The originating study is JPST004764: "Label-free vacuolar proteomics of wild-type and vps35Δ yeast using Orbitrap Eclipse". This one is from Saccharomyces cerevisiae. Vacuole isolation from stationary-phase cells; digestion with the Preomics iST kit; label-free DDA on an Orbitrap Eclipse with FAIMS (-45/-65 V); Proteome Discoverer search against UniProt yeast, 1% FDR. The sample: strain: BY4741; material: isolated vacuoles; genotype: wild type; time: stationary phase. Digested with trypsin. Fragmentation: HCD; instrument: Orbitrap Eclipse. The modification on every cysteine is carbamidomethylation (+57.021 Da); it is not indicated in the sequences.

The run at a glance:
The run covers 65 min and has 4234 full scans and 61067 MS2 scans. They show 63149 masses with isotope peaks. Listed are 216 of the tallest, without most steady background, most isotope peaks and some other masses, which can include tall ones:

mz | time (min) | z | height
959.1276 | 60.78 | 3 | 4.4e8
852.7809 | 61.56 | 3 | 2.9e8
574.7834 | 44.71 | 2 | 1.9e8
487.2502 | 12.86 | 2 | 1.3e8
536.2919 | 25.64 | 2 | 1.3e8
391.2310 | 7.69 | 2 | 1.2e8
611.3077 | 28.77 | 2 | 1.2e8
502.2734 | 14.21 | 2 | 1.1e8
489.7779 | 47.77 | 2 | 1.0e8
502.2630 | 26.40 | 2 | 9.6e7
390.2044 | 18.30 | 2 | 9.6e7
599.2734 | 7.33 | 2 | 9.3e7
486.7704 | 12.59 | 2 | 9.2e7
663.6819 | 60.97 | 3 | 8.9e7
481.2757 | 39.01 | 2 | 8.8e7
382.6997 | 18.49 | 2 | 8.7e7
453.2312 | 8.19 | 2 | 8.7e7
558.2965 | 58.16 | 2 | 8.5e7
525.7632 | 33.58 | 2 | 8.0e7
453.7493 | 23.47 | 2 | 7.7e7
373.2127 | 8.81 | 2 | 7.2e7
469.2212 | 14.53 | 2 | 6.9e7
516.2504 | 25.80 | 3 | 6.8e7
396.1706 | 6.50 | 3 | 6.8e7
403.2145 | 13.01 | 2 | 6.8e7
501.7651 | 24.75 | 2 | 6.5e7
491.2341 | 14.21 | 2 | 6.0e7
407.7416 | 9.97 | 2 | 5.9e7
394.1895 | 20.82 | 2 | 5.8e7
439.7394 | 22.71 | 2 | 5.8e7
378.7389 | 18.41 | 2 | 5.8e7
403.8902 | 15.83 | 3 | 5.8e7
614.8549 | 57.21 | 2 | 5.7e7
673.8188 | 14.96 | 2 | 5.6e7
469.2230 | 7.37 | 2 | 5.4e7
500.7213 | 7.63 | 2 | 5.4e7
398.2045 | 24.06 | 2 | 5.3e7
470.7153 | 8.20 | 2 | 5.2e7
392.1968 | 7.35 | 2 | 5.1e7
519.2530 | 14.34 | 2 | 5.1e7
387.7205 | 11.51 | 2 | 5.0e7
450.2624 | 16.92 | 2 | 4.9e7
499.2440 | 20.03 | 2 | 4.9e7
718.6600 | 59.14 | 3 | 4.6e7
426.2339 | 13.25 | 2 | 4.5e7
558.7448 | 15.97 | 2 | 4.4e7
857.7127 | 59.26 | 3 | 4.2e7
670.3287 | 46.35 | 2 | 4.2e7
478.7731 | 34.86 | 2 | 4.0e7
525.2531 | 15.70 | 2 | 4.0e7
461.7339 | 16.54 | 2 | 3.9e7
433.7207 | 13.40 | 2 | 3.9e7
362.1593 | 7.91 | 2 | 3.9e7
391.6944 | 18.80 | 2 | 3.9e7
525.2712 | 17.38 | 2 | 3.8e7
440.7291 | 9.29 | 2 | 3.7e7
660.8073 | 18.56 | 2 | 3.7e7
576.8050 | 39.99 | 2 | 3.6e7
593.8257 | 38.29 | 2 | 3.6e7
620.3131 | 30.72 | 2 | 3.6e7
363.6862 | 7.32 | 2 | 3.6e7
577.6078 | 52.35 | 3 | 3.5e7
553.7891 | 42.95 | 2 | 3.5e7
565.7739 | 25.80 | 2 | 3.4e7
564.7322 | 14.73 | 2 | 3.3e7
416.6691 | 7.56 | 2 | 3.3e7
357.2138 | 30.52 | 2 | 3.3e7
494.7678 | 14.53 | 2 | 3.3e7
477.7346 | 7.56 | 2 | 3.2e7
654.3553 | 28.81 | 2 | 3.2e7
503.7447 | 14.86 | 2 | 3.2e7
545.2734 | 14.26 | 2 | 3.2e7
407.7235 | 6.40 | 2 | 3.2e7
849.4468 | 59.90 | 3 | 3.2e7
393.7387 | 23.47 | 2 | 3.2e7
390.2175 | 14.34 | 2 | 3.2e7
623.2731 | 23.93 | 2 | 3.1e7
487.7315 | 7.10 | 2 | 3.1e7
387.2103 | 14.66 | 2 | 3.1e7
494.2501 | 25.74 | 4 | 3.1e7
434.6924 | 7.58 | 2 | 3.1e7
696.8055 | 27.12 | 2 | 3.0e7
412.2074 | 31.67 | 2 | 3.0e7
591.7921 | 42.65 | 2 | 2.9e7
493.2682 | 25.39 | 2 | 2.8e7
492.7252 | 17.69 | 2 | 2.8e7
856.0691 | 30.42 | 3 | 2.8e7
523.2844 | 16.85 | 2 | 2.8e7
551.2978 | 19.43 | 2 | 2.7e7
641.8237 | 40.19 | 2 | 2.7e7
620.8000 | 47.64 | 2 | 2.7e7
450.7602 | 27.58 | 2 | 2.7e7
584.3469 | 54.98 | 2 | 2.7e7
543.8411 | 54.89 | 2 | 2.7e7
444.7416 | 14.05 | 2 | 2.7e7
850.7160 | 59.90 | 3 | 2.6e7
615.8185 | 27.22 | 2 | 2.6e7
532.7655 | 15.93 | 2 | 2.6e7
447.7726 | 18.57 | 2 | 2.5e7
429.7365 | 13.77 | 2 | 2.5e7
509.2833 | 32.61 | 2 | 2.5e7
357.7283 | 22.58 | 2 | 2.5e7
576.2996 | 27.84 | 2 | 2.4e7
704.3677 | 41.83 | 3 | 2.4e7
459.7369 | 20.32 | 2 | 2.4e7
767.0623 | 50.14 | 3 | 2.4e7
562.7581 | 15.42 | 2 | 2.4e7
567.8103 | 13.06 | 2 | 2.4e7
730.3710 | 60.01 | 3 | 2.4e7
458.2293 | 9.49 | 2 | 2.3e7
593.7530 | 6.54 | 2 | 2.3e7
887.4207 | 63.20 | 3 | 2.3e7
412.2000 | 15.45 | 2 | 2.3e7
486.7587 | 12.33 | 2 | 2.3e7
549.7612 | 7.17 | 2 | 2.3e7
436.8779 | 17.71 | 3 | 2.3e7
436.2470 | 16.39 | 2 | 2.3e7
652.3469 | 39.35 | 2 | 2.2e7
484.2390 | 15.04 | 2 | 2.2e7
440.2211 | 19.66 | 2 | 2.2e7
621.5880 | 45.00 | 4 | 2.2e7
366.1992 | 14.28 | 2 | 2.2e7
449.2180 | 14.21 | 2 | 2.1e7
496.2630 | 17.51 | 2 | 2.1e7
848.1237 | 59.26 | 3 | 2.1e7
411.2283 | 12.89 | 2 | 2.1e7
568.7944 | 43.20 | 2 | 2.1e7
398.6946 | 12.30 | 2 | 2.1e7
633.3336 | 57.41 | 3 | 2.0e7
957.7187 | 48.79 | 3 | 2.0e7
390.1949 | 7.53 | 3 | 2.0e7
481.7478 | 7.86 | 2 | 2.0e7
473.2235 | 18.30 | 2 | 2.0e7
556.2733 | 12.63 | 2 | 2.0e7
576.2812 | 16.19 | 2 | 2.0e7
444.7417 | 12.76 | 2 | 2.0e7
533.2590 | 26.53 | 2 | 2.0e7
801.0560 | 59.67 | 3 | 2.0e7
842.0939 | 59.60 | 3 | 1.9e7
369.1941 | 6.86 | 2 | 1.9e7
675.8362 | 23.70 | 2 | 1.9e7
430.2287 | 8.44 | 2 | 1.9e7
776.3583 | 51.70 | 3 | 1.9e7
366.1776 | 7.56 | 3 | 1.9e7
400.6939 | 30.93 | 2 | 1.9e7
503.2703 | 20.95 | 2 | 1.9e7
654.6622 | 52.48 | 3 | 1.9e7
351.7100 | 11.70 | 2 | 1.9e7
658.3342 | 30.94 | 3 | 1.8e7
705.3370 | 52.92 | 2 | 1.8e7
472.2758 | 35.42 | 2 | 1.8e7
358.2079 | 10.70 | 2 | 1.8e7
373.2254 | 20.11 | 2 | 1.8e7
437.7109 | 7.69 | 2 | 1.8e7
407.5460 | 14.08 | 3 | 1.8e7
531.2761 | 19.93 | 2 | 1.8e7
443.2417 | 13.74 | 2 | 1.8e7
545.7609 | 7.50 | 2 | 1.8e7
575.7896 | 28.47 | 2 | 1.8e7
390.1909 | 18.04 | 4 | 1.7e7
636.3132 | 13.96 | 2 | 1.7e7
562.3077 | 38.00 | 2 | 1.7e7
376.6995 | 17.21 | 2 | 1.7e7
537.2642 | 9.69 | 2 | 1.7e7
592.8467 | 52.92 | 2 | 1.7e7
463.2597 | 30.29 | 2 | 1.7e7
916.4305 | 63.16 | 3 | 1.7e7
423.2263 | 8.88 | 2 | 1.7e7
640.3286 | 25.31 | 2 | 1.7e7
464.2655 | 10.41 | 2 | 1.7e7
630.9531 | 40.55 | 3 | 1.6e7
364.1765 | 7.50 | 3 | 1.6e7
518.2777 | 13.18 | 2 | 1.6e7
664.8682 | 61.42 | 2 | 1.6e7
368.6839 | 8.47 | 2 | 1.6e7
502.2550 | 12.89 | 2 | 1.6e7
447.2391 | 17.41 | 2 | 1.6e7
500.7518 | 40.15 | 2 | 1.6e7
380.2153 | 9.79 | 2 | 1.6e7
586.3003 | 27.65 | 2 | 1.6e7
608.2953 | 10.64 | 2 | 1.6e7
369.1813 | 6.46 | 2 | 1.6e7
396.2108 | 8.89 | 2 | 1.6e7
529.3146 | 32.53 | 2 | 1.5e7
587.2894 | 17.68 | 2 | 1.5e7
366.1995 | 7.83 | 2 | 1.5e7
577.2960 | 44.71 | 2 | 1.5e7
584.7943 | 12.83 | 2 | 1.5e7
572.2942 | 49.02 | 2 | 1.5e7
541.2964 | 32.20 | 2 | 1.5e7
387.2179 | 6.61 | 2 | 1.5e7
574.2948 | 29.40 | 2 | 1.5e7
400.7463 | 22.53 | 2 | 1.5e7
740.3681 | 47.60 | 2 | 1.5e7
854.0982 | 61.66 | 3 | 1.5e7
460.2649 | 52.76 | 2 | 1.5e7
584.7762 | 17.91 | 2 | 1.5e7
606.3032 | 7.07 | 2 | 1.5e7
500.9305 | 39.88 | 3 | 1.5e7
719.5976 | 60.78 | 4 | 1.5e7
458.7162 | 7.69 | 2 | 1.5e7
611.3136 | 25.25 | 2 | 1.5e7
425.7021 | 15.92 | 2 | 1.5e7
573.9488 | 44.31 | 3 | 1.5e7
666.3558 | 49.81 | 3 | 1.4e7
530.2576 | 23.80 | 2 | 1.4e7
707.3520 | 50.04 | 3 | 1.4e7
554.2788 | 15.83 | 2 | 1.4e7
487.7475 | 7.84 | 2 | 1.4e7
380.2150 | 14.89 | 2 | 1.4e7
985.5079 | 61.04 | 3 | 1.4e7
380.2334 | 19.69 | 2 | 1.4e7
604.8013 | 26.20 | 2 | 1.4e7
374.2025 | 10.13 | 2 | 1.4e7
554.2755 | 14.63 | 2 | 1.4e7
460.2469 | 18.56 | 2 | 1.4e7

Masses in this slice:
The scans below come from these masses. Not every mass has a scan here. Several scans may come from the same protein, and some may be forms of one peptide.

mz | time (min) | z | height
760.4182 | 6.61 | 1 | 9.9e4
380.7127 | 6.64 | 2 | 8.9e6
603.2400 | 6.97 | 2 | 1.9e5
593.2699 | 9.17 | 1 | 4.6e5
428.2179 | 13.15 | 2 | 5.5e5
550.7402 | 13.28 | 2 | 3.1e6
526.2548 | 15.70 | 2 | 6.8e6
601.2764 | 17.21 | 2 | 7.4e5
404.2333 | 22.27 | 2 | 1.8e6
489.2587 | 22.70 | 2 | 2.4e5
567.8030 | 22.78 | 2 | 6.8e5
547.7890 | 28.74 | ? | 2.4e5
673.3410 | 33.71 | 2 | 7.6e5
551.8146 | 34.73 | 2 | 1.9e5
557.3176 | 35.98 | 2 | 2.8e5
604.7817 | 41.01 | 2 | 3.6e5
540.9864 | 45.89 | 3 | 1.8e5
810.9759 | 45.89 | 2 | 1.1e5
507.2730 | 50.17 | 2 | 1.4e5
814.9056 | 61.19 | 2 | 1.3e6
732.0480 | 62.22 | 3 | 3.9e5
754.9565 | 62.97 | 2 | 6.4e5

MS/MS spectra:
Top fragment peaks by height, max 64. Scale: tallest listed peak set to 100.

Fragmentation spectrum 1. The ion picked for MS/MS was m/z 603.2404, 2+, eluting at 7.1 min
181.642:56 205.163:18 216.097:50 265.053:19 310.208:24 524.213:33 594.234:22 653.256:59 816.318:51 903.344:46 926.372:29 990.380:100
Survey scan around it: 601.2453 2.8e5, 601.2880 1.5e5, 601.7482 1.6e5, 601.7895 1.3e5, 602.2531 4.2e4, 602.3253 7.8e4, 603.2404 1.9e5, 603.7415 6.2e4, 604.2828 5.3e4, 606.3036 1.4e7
Interpretation: TNSSYEDM(ox)SR, very strong
Peak assignments: 524.213 (y4+), 653.256 (y5+), 816.318 (y6+), 903.344 (y7+), 990.380 (y8+), 216.097 (b2+), 594.234 (prec-H2O++)

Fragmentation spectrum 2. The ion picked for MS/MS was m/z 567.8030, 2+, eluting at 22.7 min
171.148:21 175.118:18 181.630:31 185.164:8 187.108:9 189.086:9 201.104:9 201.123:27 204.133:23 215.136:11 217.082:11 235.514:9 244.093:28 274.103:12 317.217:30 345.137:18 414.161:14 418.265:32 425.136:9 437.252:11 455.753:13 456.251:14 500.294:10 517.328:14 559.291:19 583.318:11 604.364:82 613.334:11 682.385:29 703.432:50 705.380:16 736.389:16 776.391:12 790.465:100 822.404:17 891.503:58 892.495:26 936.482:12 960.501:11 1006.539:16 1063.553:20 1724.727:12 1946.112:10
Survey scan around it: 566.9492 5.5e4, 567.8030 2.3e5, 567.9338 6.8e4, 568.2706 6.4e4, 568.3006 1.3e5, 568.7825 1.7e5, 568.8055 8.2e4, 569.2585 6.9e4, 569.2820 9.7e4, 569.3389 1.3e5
Interpretation: AGDTSVSVTLGK, very strong
Peak assignments: 204.133 (y2+), 317.217 (y3+), 418.265 (y4+), 517.328 (y5+), 604.364 (y6+), 703.432 (y7+), 790.465 (y8+), 891.503 (y9+), 1006.539 (y10+), 1063.553 (y11+), 244.093 (b3+), 345.137 (b4+), 187.108 (y2-NH3+), 437.252 (y9-H2O++), 414.161 (b5-H2O+), 559.291 (prec-NH3++), 189.086 (internal TS), 201.123 (internal VT), 215.136 (internal TL), 217.082 (internal DT), 274.103 (internal GDT)

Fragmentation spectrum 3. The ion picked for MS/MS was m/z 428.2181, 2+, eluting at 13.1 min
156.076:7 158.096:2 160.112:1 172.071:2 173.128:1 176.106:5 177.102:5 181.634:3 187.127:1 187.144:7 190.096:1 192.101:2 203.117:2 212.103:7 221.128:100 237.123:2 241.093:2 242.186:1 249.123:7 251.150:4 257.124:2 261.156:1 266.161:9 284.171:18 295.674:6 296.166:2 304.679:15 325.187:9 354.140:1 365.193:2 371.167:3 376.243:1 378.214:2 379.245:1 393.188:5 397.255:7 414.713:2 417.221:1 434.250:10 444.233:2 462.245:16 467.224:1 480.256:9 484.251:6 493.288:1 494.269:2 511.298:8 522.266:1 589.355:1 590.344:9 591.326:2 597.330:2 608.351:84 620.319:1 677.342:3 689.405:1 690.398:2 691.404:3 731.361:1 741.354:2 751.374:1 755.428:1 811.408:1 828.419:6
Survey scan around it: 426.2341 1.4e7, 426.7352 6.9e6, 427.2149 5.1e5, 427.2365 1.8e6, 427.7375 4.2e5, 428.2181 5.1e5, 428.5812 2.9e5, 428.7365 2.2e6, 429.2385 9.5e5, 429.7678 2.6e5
Interpretation: NGSILNTH, strong
Peak assignments: 156.076 (y1+), 257.124 (y2+), 371.167 (y3+), 484.251 (y4+), 597.330 (y5+), 172.071 (b2+), 354.140 (y3-NH3+), 467.224 (y4-NH3+), 241.093 (b3-H2O+)

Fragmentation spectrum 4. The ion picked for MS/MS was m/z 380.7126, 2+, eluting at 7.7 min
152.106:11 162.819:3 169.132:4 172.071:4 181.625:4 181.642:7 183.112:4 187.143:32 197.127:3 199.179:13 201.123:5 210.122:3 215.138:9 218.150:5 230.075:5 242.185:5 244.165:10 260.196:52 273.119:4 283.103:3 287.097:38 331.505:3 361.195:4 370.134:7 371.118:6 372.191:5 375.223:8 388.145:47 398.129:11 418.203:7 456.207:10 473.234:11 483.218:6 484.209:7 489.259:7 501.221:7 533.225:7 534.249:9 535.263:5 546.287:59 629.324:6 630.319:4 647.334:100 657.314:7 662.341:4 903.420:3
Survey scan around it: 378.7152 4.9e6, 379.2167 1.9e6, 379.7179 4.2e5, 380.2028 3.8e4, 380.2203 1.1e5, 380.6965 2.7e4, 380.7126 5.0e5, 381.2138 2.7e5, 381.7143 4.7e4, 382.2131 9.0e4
Interpretation: LTGNDIK, very strong
Peak assignments: 260.196 (y2+), 375.223 (y3+), 546.287 (y5+), 647.334 (y6+), 215.138 (b2+), 242.185 (y2-H2O+), 629.324 (y6-H2O+), 197.127 (b2-H2O+), 483.218 (b5-H2O+), 187.143 (a2+), 244.165 (a3+), 172.071 (internal GN), 230.075 (internal ND), 273.119 (internal TGN), 287.097 (internal GND), 388.145 (internal TGND)

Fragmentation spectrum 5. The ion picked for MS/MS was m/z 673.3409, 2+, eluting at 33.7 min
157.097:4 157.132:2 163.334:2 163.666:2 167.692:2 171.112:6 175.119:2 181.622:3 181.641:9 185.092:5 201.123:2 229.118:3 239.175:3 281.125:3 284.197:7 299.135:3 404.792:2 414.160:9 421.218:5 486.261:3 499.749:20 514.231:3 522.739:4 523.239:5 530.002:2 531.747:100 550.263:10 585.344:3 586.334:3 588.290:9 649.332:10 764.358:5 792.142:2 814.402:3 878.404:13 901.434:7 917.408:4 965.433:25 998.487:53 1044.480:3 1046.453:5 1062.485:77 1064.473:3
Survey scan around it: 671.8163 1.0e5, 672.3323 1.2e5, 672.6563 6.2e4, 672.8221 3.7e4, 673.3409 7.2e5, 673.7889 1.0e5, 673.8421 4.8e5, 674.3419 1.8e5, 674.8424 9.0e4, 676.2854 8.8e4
Interpretation: GLIPSNDVEVM(ox)R, very strong
Peak assignments: 175.119 (y1+), 421.218 (y3+), 550.263 (y4+), 649.332 (y5+), 764.358 (y6+), 878.404 (y7+), 965.433 (y8+), 1062.485 (y9+), 531.747 (y9++), 588.290 (y10++), 171.112 (b2+), 284.197 (b3+), 814.402 (y7-CH4SO+), 901.434 (y8-CH4SO+), 998.487 (y9-CH4SO+), 1044.480 (y9-H2O+), 499.749 (y9-CH4SO++), 522.739 (y9-H2O++), 523.239 (y9-NH3++), 157.097 (internal PS-CO), 185.092 (internal PS), 201.123 (internal VE-CO), 229.118 (internal VE), 281.125 (internal PSN-H2O), 299.135 (internal PSN), 414.160 (internal PSND)

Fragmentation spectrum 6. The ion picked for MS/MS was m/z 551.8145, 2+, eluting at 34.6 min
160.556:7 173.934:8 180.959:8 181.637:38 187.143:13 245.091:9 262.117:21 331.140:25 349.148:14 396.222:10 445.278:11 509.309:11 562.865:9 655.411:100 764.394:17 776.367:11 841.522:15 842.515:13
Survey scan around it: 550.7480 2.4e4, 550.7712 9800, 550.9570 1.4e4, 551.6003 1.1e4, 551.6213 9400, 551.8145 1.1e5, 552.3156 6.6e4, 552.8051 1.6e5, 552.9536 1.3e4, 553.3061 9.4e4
Interpretation: FNSVPIANIK, strong
Peak assignments: 445.278 (y4+), 655.411 (y6+), 841.522 (y8+), 262.117 (b2+), 349.148 (b3+), 245.091 (b2-NH3+), 331.140 (b3-H2O+), 396.222 (internal PIAN), 509.309 (internal PIANI)

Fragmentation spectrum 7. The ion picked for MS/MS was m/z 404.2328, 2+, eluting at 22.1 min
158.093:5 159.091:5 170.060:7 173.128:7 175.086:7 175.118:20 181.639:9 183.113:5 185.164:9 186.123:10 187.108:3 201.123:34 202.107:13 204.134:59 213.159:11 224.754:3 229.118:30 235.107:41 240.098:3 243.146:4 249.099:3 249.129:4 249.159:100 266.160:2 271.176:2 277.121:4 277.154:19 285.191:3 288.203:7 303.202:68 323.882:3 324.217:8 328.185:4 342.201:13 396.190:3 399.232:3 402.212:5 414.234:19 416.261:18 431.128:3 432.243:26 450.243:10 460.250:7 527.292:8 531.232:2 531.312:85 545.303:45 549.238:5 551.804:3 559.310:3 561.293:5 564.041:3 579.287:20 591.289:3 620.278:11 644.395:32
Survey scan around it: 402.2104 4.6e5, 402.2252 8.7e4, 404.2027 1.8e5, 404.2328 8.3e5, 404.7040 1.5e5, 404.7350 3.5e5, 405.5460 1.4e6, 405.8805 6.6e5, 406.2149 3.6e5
Interpretation: YLVEVGK, very strong
Peak assignments: 204.134 (y2+), 303.202 (y3+), 432.243 (y4+), 531.312 (y5+), 266.160 (y5++), 644.395 (y6+), 277.154 (b2+), 186.123 (y2-H2O+), 187.108 (y2-NH3+), 285.191 (y3-H2O+), 414.234 (y4-H2O+), 249.159 (a2+), 185.164 (internal LV-CO), 201.123 (internal VE-CO), 213.159 (internal LV), 229.118 (internal VE), 328.185 (internal VEV), 342.201 (internal LVE)

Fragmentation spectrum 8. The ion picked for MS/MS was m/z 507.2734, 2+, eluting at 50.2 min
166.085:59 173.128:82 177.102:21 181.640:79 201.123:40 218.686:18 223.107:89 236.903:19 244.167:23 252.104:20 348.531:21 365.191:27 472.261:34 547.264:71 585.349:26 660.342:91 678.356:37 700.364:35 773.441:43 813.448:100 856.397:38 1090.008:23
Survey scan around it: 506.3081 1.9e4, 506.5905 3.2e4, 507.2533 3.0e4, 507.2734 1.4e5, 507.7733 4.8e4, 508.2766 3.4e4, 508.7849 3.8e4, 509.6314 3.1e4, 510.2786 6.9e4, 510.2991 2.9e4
Interpretation: EALNHLIGF, very strong
Peak assignments: 166.085 (y1+), 223.107 (y2+), 700.364 (y6+), 813.448 (y7+), 678.356 (b6+), 547.264 (b5-H2O+), 660.342 (b6-H2O+), 773.441 (b7-H2O+), 365.191 (internal LNH)

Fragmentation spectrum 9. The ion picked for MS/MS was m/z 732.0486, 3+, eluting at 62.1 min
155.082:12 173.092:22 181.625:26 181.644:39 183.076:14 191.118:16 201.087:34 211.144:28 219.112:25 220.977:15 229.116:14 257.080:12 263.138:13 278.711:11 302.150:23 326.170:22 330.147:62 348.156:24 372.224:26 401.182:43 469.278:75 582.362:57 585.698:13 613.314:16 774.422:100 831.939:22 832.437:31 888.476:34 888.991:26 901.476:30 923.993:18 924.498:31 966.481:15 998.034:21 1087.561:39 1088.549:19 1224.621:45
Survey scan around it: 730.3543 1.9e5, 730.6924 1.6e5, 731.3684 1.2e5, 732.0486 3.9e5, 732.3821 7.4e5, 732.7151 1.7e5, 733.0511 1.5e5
Interpretation: EAFALDPLIHWGFDLPPQK, very strong
Peak assignments: 372.224 (y3+), 469.278 (y4+), 582.362 (y5+), 901.476 (y8+), 1087.561 (y9+), 1224.621 (y10+), 774.422 (y13++), 831.939 (y14++), 888.476 (y15++), 923.993 (y16++), 201.087 (b2+), 348.156 (b3+), 183.076 (b2-H2O+), 330.147 (b3-H2O+), 401.182 (b4-H2O+), 173.092 (a2+), 191.118 (internal AF-CO), 211.144 (internal PL), 219.112 (internal AF), 326.170 (internal LDP), 832.437 (y14++ isotope), 924.498 (y16++ isotope)

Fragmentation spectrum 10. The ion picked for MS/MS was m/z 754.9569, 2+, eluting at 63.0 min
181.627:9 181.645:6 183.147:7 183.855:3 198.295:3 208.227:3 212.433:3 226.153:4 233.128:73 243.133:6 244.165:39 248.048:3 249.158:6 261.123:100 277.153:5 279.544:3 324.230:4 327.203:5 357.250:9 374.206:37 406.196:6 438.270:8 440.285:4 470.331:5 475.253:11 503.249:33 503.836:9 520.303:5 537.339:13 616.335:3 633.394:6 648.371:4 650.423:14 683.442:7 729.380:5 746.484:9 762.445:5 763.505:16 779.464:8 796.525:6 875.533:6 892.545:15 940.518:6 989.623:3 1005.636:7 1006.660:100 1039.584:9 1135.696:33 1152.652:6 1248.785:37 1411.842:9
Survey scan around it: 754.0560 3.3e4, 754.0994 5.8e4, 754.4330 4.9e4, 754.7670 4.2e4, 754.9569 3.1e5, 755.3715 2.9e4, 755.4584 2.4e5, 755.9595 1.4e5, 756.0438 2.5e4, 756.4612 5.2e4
Interpretation: PYIEPLLNVLLPK, very strong
Peak assignments: 244.165 (y2+), 357.250 (y3+), 470.331 (y4+), 683.442 (y6+), 796.525 (y7+), 1006.660 (y9+), 503.836 (y9++), 1135.696 (y10+), 1248.785 (y11+), 1411.842 (y12+), 261.123 (b2+), 374.206 (b3+), 503.249 (b4+), 940.518 (b8+), 1039.584 (b9+), 1152.652 (b10+), 226.153 (y2-H2O+), 989.623 (y9-NH3+), 233.128 (a2+), 475.253 (a4+), 243.133 (internal IE), 249.158 (internal YI-CO), 277.153 (internal YI), 327.203 (internal LNV), 406.196 (internal YIE), 438.270 (internal PLLN), 440.285 (internal LLNV), 537.339 (internal PLLNV), 650.423 (internal PLLNVL)

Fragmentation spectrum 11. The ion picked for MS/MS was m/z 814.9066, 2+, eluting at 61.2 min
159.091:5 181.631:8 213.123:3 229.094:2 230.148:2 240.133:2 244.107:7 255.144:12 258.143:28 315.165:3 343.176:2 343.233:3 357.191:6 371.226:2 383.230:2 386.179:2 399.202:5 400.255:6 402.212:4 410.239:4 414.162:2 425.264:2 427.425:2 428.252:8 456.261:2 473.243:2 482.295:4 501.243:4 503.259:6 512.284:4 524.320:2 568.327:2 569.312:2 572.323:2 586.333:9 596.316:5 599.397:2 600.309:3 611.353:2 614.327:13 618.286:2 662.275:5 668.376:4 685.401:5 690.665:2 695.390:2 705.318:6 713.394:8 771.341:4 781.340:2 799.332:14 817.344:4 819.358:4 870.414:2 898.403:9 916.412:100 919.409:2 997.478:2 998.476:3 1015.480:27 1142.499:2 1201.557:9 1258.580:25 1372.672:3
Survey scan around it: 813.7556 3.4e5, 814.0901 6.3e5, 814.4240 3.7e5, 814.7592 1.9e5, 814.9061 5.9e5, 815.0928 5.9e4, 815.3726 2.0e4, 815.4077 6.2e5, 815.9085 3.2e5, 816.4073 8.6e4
Interpretation: SGLLGWVPNSDTFHV, very strong
Peak assignments: 255.144 (y2+), 402.212 (y3+), 503.259 (y4+), 618.286 (y5+), 705.318 (y6+), 819.358 (y7+), 916.412 (y8+), 1015.480 (y9+), 1201.557 (y10+), 1258.580 (y11+), 258.143 (b3+), 371.226 (b4+), 428.252 (b5+), 614.327 (b6+), 713.394 (b7+), 898.403 (y8-H2O+), 997.478 (y9-H2O+), 240.133 (b3-H2O+), 410.239 (b5-H2O+), 596.316 (b6-H2O+), 695.390 (b7-H2O+), 230.148 (a3+), 343.233 (a4+), 400.255 (a5+), 586.333 (a6+), 685.401 (a7+), 244.107 (internal GW), 343.176 (internal GWV), 357.191 (internal LGW), 386.179 (internal TFH), 414.162 (internal PNSD), 456.261 (internal LGWV), 662.275 (internal PNSDTF), 159.091 (imm W)

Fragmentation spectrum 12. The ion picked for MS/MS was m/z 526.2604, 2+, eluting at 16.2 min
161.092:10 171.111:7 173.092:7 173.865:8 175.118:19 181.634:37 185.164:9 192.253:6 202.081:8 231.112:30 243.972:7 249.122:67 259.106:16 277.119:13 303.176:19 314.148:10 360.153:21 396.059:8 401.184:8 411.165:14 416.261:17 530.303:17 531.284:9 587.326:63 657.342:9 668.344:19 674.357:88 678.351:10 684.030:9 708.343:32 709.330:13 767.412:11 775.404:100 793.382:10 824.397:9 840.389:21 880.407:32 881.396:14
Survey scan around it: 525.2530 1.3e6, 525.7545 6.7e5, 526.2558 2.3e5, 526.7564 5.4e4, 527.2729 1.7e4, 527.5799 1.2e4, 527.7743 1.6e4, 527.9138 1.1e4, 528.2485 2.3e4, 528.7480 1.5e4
Interpretation: EFTSGNLQR, very strong
Peak assignments: 175.118 (y1+), 303.176 (y2+), 416.261 (y3+), 530.303 (y4+), 587.326 (y5+), 674.357 (y6+), 775.404 (y7+), 277.119 (b2+), 259.106 (b2-H2O+), 360.153 (b3-H2O+), 249.122 (a2+)

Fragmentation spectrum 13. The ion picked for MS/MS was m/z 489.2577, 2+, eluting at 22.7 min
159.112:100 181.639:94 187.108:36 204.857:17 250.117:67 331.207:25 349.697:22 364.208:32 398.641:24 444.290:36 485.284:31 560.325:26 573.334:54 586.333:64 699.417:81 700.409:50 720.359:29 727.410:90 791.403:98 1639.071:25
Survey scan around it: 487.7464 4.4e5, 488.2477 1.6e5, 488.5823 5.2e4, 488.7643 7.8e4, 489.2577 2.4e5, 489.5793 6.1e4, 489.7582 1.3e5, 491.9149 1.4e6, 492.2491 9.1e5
Interpretation: SVAM(ox)ELVGR, very strong
Peak assignments: 331.207 (y3+), 444.290 (y4+), 573.334 (y5+), 720.359 (y6+), 791.403 (y7+), 187.108 (b2+), 727.410 (y7-CH4SO+), 159.112 (a2+)

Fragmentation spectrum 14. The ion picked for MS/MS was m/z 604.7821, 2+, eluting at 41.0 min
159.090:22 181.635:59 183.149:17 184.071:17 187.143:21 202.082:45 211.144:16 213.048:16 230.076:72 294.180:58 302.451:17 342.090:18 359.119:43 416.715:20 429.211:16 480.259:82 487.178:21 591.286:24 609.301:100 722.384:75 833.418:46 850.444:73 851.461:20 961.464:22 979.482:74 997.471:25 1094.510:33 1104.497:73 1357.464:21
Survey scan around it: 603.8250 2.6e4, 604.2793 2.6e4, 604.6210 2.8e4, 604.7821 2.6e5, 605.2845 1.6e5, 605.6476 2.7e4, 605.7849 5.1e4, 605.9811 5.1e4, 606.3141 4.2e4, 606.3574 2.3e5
Interpretation: NDEQIEWFK, very strong
Peak assignments: 294.180 (y2+), 480.259 (y3+), 609.301 (y4+), 722.384 (y5+), 850.444 (y6+), 979.482 (y7+), 1094.510 (y8+), 230.076 (b2+), 359.119 (b3+), 487.178 (b4+), 591.286 (y4-H2O+), 833.418 (y6-NH3+), 416.715 (y6-H2O++), 213.048 (b2-NH3+), 342.090 (b3-NH3+), 202.082 (a2+), 429.211 (internal IEW), 159.090 (imm W)

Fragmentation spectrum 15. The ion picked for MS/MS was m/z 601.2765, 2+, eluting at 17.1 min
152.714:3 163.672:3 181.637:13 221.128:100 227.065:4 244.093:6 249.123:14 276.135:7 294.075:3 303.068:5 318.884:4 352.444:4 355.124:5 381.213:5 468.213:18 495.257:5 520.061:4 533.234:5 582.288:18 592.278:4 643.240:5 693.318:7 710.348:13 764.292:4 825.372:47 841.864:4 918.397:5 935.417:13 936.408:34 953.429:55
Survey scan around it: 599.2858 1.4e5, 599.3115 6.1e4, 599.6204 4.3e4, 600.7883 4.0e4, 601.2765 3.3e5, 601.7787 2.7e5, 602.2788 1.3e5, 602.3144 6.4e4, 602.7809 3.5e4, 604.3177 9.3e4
Interpretation: TFQDQSNSFK, very strong
Peak assignments: 381.213 (y3+), 495.257 (y4+), 582.288 (y5+), 710.348 (y6+), 825.372 (y7+), 953.429 (y8+), 249.123 (b2+), 693.318 (y6-NH3+), 935.417 (y8-H2O+), 936.408 (y8-NH3+), 468.213 (y8-H2O++), 221.128 (a2+), 592.278 (prec-H2O++), 244.093 (internal QD), 276.135 (internal FQ)

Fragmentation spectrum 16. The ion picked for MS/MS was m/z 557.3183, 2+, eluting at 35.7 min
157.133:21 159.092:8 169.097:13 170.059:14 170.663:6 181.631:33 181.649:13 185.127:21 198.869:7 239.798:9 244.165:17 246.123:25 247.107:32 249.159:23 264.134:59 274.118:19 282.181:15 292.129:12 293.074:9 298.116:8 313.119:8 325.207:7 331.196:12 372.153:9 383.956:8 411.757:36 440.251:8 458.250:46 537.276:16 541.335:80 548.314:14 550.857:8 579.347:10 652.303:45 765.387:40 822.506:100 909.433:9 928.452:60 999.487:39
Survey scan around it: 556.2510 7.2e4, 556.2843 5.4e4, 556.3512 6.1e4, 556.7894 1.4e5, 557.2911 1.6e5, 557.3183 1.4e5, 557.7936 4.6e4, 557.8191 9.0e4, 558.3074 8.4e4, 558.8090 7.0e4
Interpretation: QYPAIPLSPK, moderate
Peak assignments: 244.165 (y2+), 331.196 (y3+), 541.335 (y5+), 822.506 (y8+), 411.757 (y8++), 292.129 (b2+), 274.118 (b2-H2O+), 372.153 (b3-NH3+), 264.134 (a2+), 548.314 (prec-H2O++), 282.181 (internal PAI), 579.347 (internal PAIPLS)

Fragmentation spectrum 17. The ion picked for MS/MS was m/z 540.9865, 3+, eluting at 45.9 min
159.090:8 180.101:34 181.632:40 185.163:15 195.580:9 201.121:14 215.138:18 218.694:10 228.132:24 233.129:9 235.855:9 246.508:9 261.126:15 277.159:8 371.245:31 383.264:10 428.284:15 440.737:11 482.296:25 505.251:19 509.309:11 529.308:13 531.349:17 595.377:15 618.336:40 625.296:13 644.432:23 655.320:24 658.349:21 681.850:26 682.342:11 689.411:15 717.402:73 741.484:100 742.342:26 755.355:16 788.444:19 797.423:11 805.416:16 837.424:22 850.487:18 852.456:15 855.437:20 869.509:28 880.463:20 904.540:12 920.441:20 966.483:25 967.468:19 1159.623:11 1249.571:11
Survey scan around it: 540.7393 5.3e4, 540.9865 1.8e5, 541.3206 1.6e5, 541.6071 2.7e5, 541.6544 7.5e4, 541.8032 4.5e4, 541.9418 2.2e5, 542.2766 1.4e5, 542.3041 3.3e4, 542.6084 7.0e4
Interpretation: AHPQALVYPLTVAIK, strong
Peak assignments: 531.349 (y5+), 644.432 (y6+), 741.484 (y7+), 371.245 (y7++), 904.540 (y8+), 505.251 (b5+), 618.336 (b6+), 717.402 (b7+), 880.463 (b8+), 440.737 (b8++), 689.411 (a7+), 482.296 (internal PLTVA), 509.309 (internal PQALV), 595.377 (internal PLTVAI)
Probable co-eluting peptide: IM(ox)IDLTDFEERPK/3 at m/z 541.61, with 261.126 (b2+), 529.308 (y4+), 658.349 (y5+), 805.416 (y6+), 920.441 (y7+)

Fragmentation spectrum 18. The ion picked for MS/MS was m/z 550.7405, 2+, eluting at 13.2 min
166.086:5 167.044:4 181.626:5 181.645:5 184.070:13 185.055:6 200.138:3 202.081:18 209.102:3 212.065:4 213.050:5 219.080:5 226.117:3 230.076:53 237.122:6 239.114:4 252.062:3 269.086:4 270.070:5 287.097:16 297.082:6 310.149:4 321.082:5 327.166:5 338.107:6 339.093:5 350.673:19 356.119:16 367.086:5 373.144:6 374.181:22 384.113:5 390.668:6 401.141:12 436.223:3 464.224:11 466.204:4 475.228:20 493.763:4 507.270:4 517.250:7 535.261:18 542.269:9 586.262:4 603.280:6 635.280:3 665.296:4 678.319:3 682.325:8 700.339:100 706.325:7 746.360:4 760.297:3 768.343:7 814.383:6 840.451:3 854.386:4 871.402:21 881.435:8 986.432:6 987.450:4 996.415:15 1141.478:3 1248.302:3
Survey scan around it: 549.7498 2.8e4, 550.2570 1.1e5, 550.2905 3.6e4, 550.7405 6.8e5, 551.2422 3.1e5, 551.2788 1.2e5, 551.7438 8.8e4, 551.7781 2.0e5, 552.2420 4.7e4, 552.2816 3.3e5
Interpretation: NDGNPQTHAF, very strong
Peak assignments: 166.086 (y1+), 237.122 (y2+), 374.181 (y3+), 475.228 (y4+), 603.280 (y5+), 700.339 (y6+), 350.673 (y6++), 814.383 (y7+), 871.402 (y8+), 986.432 (y9+), 230.076 (b2+), 287.097 (b3+), 401.141 (b4+), 586.262 (y5-NH3+), 682.325 (y6-H2O+), 212.065 (b2-H2O+), 213.050 (b2-NH3+), 269.086 (b3-H2O+), 270.070 (b3-NH3+), 384.113 (b4-NH3+), 202.081 (a2+), 373.144 (a4+), 209.102 (internal HA), 226.117 (internal PQ), 239.114 (internal TH), 310.149 (internal THA), 327.166 (internal PQT), 464.224 (internal PQTH), 535.261 (internal PQTHA)

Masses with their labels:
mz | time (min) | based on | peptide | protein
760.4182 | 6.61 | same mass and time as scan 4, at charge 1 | LTGNDIK | TOR1
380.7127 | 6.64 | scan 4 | LTGNDIK | TOR1
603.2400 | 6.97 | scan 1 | TNSSYEDM(ox)SR | ACO1
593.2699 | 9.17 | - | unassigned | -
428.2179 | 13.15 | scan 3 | NGSILNTH | DSC3
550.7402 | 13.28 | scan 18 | NDGNPQTHAF | ACO1
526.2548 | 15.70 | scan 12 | EFTSGNLQR | TOR1
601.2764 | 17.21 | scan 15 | TFQDQSNSFK | TOR1 (or a close relative)
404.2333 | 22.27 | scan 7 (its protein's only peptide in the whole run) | YLVEVGK | HXT4 (or a close relative) (rests on one peptide)
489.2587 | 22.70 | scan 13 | SVAM(ox)ELVGR | TOR1
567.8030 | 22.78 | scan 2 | AGDTSVSVTLGK | TOR1
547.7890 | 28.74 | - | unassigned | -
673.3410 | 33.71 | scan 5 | GLIPSNDVEVM(ox)R | TOR1
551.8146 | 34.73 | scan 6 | FNSVPIANIK | DSC3
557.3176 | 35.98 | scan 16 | QYPAIPLSPK (uncertain) | TOR1 (or a close relative), if the peptide is right
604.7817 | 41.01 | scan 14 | NDEQIEWFK | ACO1
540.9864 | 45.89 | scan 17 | AHPQALVYPLTVAIK | TOR1
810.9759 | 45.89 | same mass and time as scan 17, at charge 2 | AHPQALVYPLTVAIK | TOR1
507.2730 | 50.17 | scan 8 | EALNHLIGF | TOR1
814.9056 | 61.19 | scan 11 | SGLLGWVPNSDTFHV | TOR1 (or a close relative)
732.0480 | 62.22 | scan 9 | EAFALDPLIHWGFDLPPQK | TOR1
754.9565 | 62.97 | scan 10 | PYIEPLLNVLLPK | TOR1

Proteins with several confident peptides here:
- Scans 1, 14 and 18: 3 peptides of Aconitate hydratase, mitochondrial (ACO1, P19414). These scans cover residues 383-392, 477-486 and 756-764 of its 778 residues.
- Scans 2, 4, 5, 8, 9, 10, 11, 12, 13, 15 and 17: 11 peptides of Serine/threonine-protein kinase TOR1 (TOR1, P35169). These scans cover residues 168-179, 686-694, 747-759, 800-809, 1084-1092, 1417-1428, 1662-1670, 1904-1918, 2171-2185, 2356-2374 and 2429-2435 of its 2470 residues. 2 of the peptides could also come from a close relative. Scan 16 may belong here too.
- Scans 3 and 6: 2 peptides of DSC E3 ubiquitin ligase complex subunit 3 (DSC3, Q12015). These scans cover residues 77-84 and 230-239 of its 292 residues.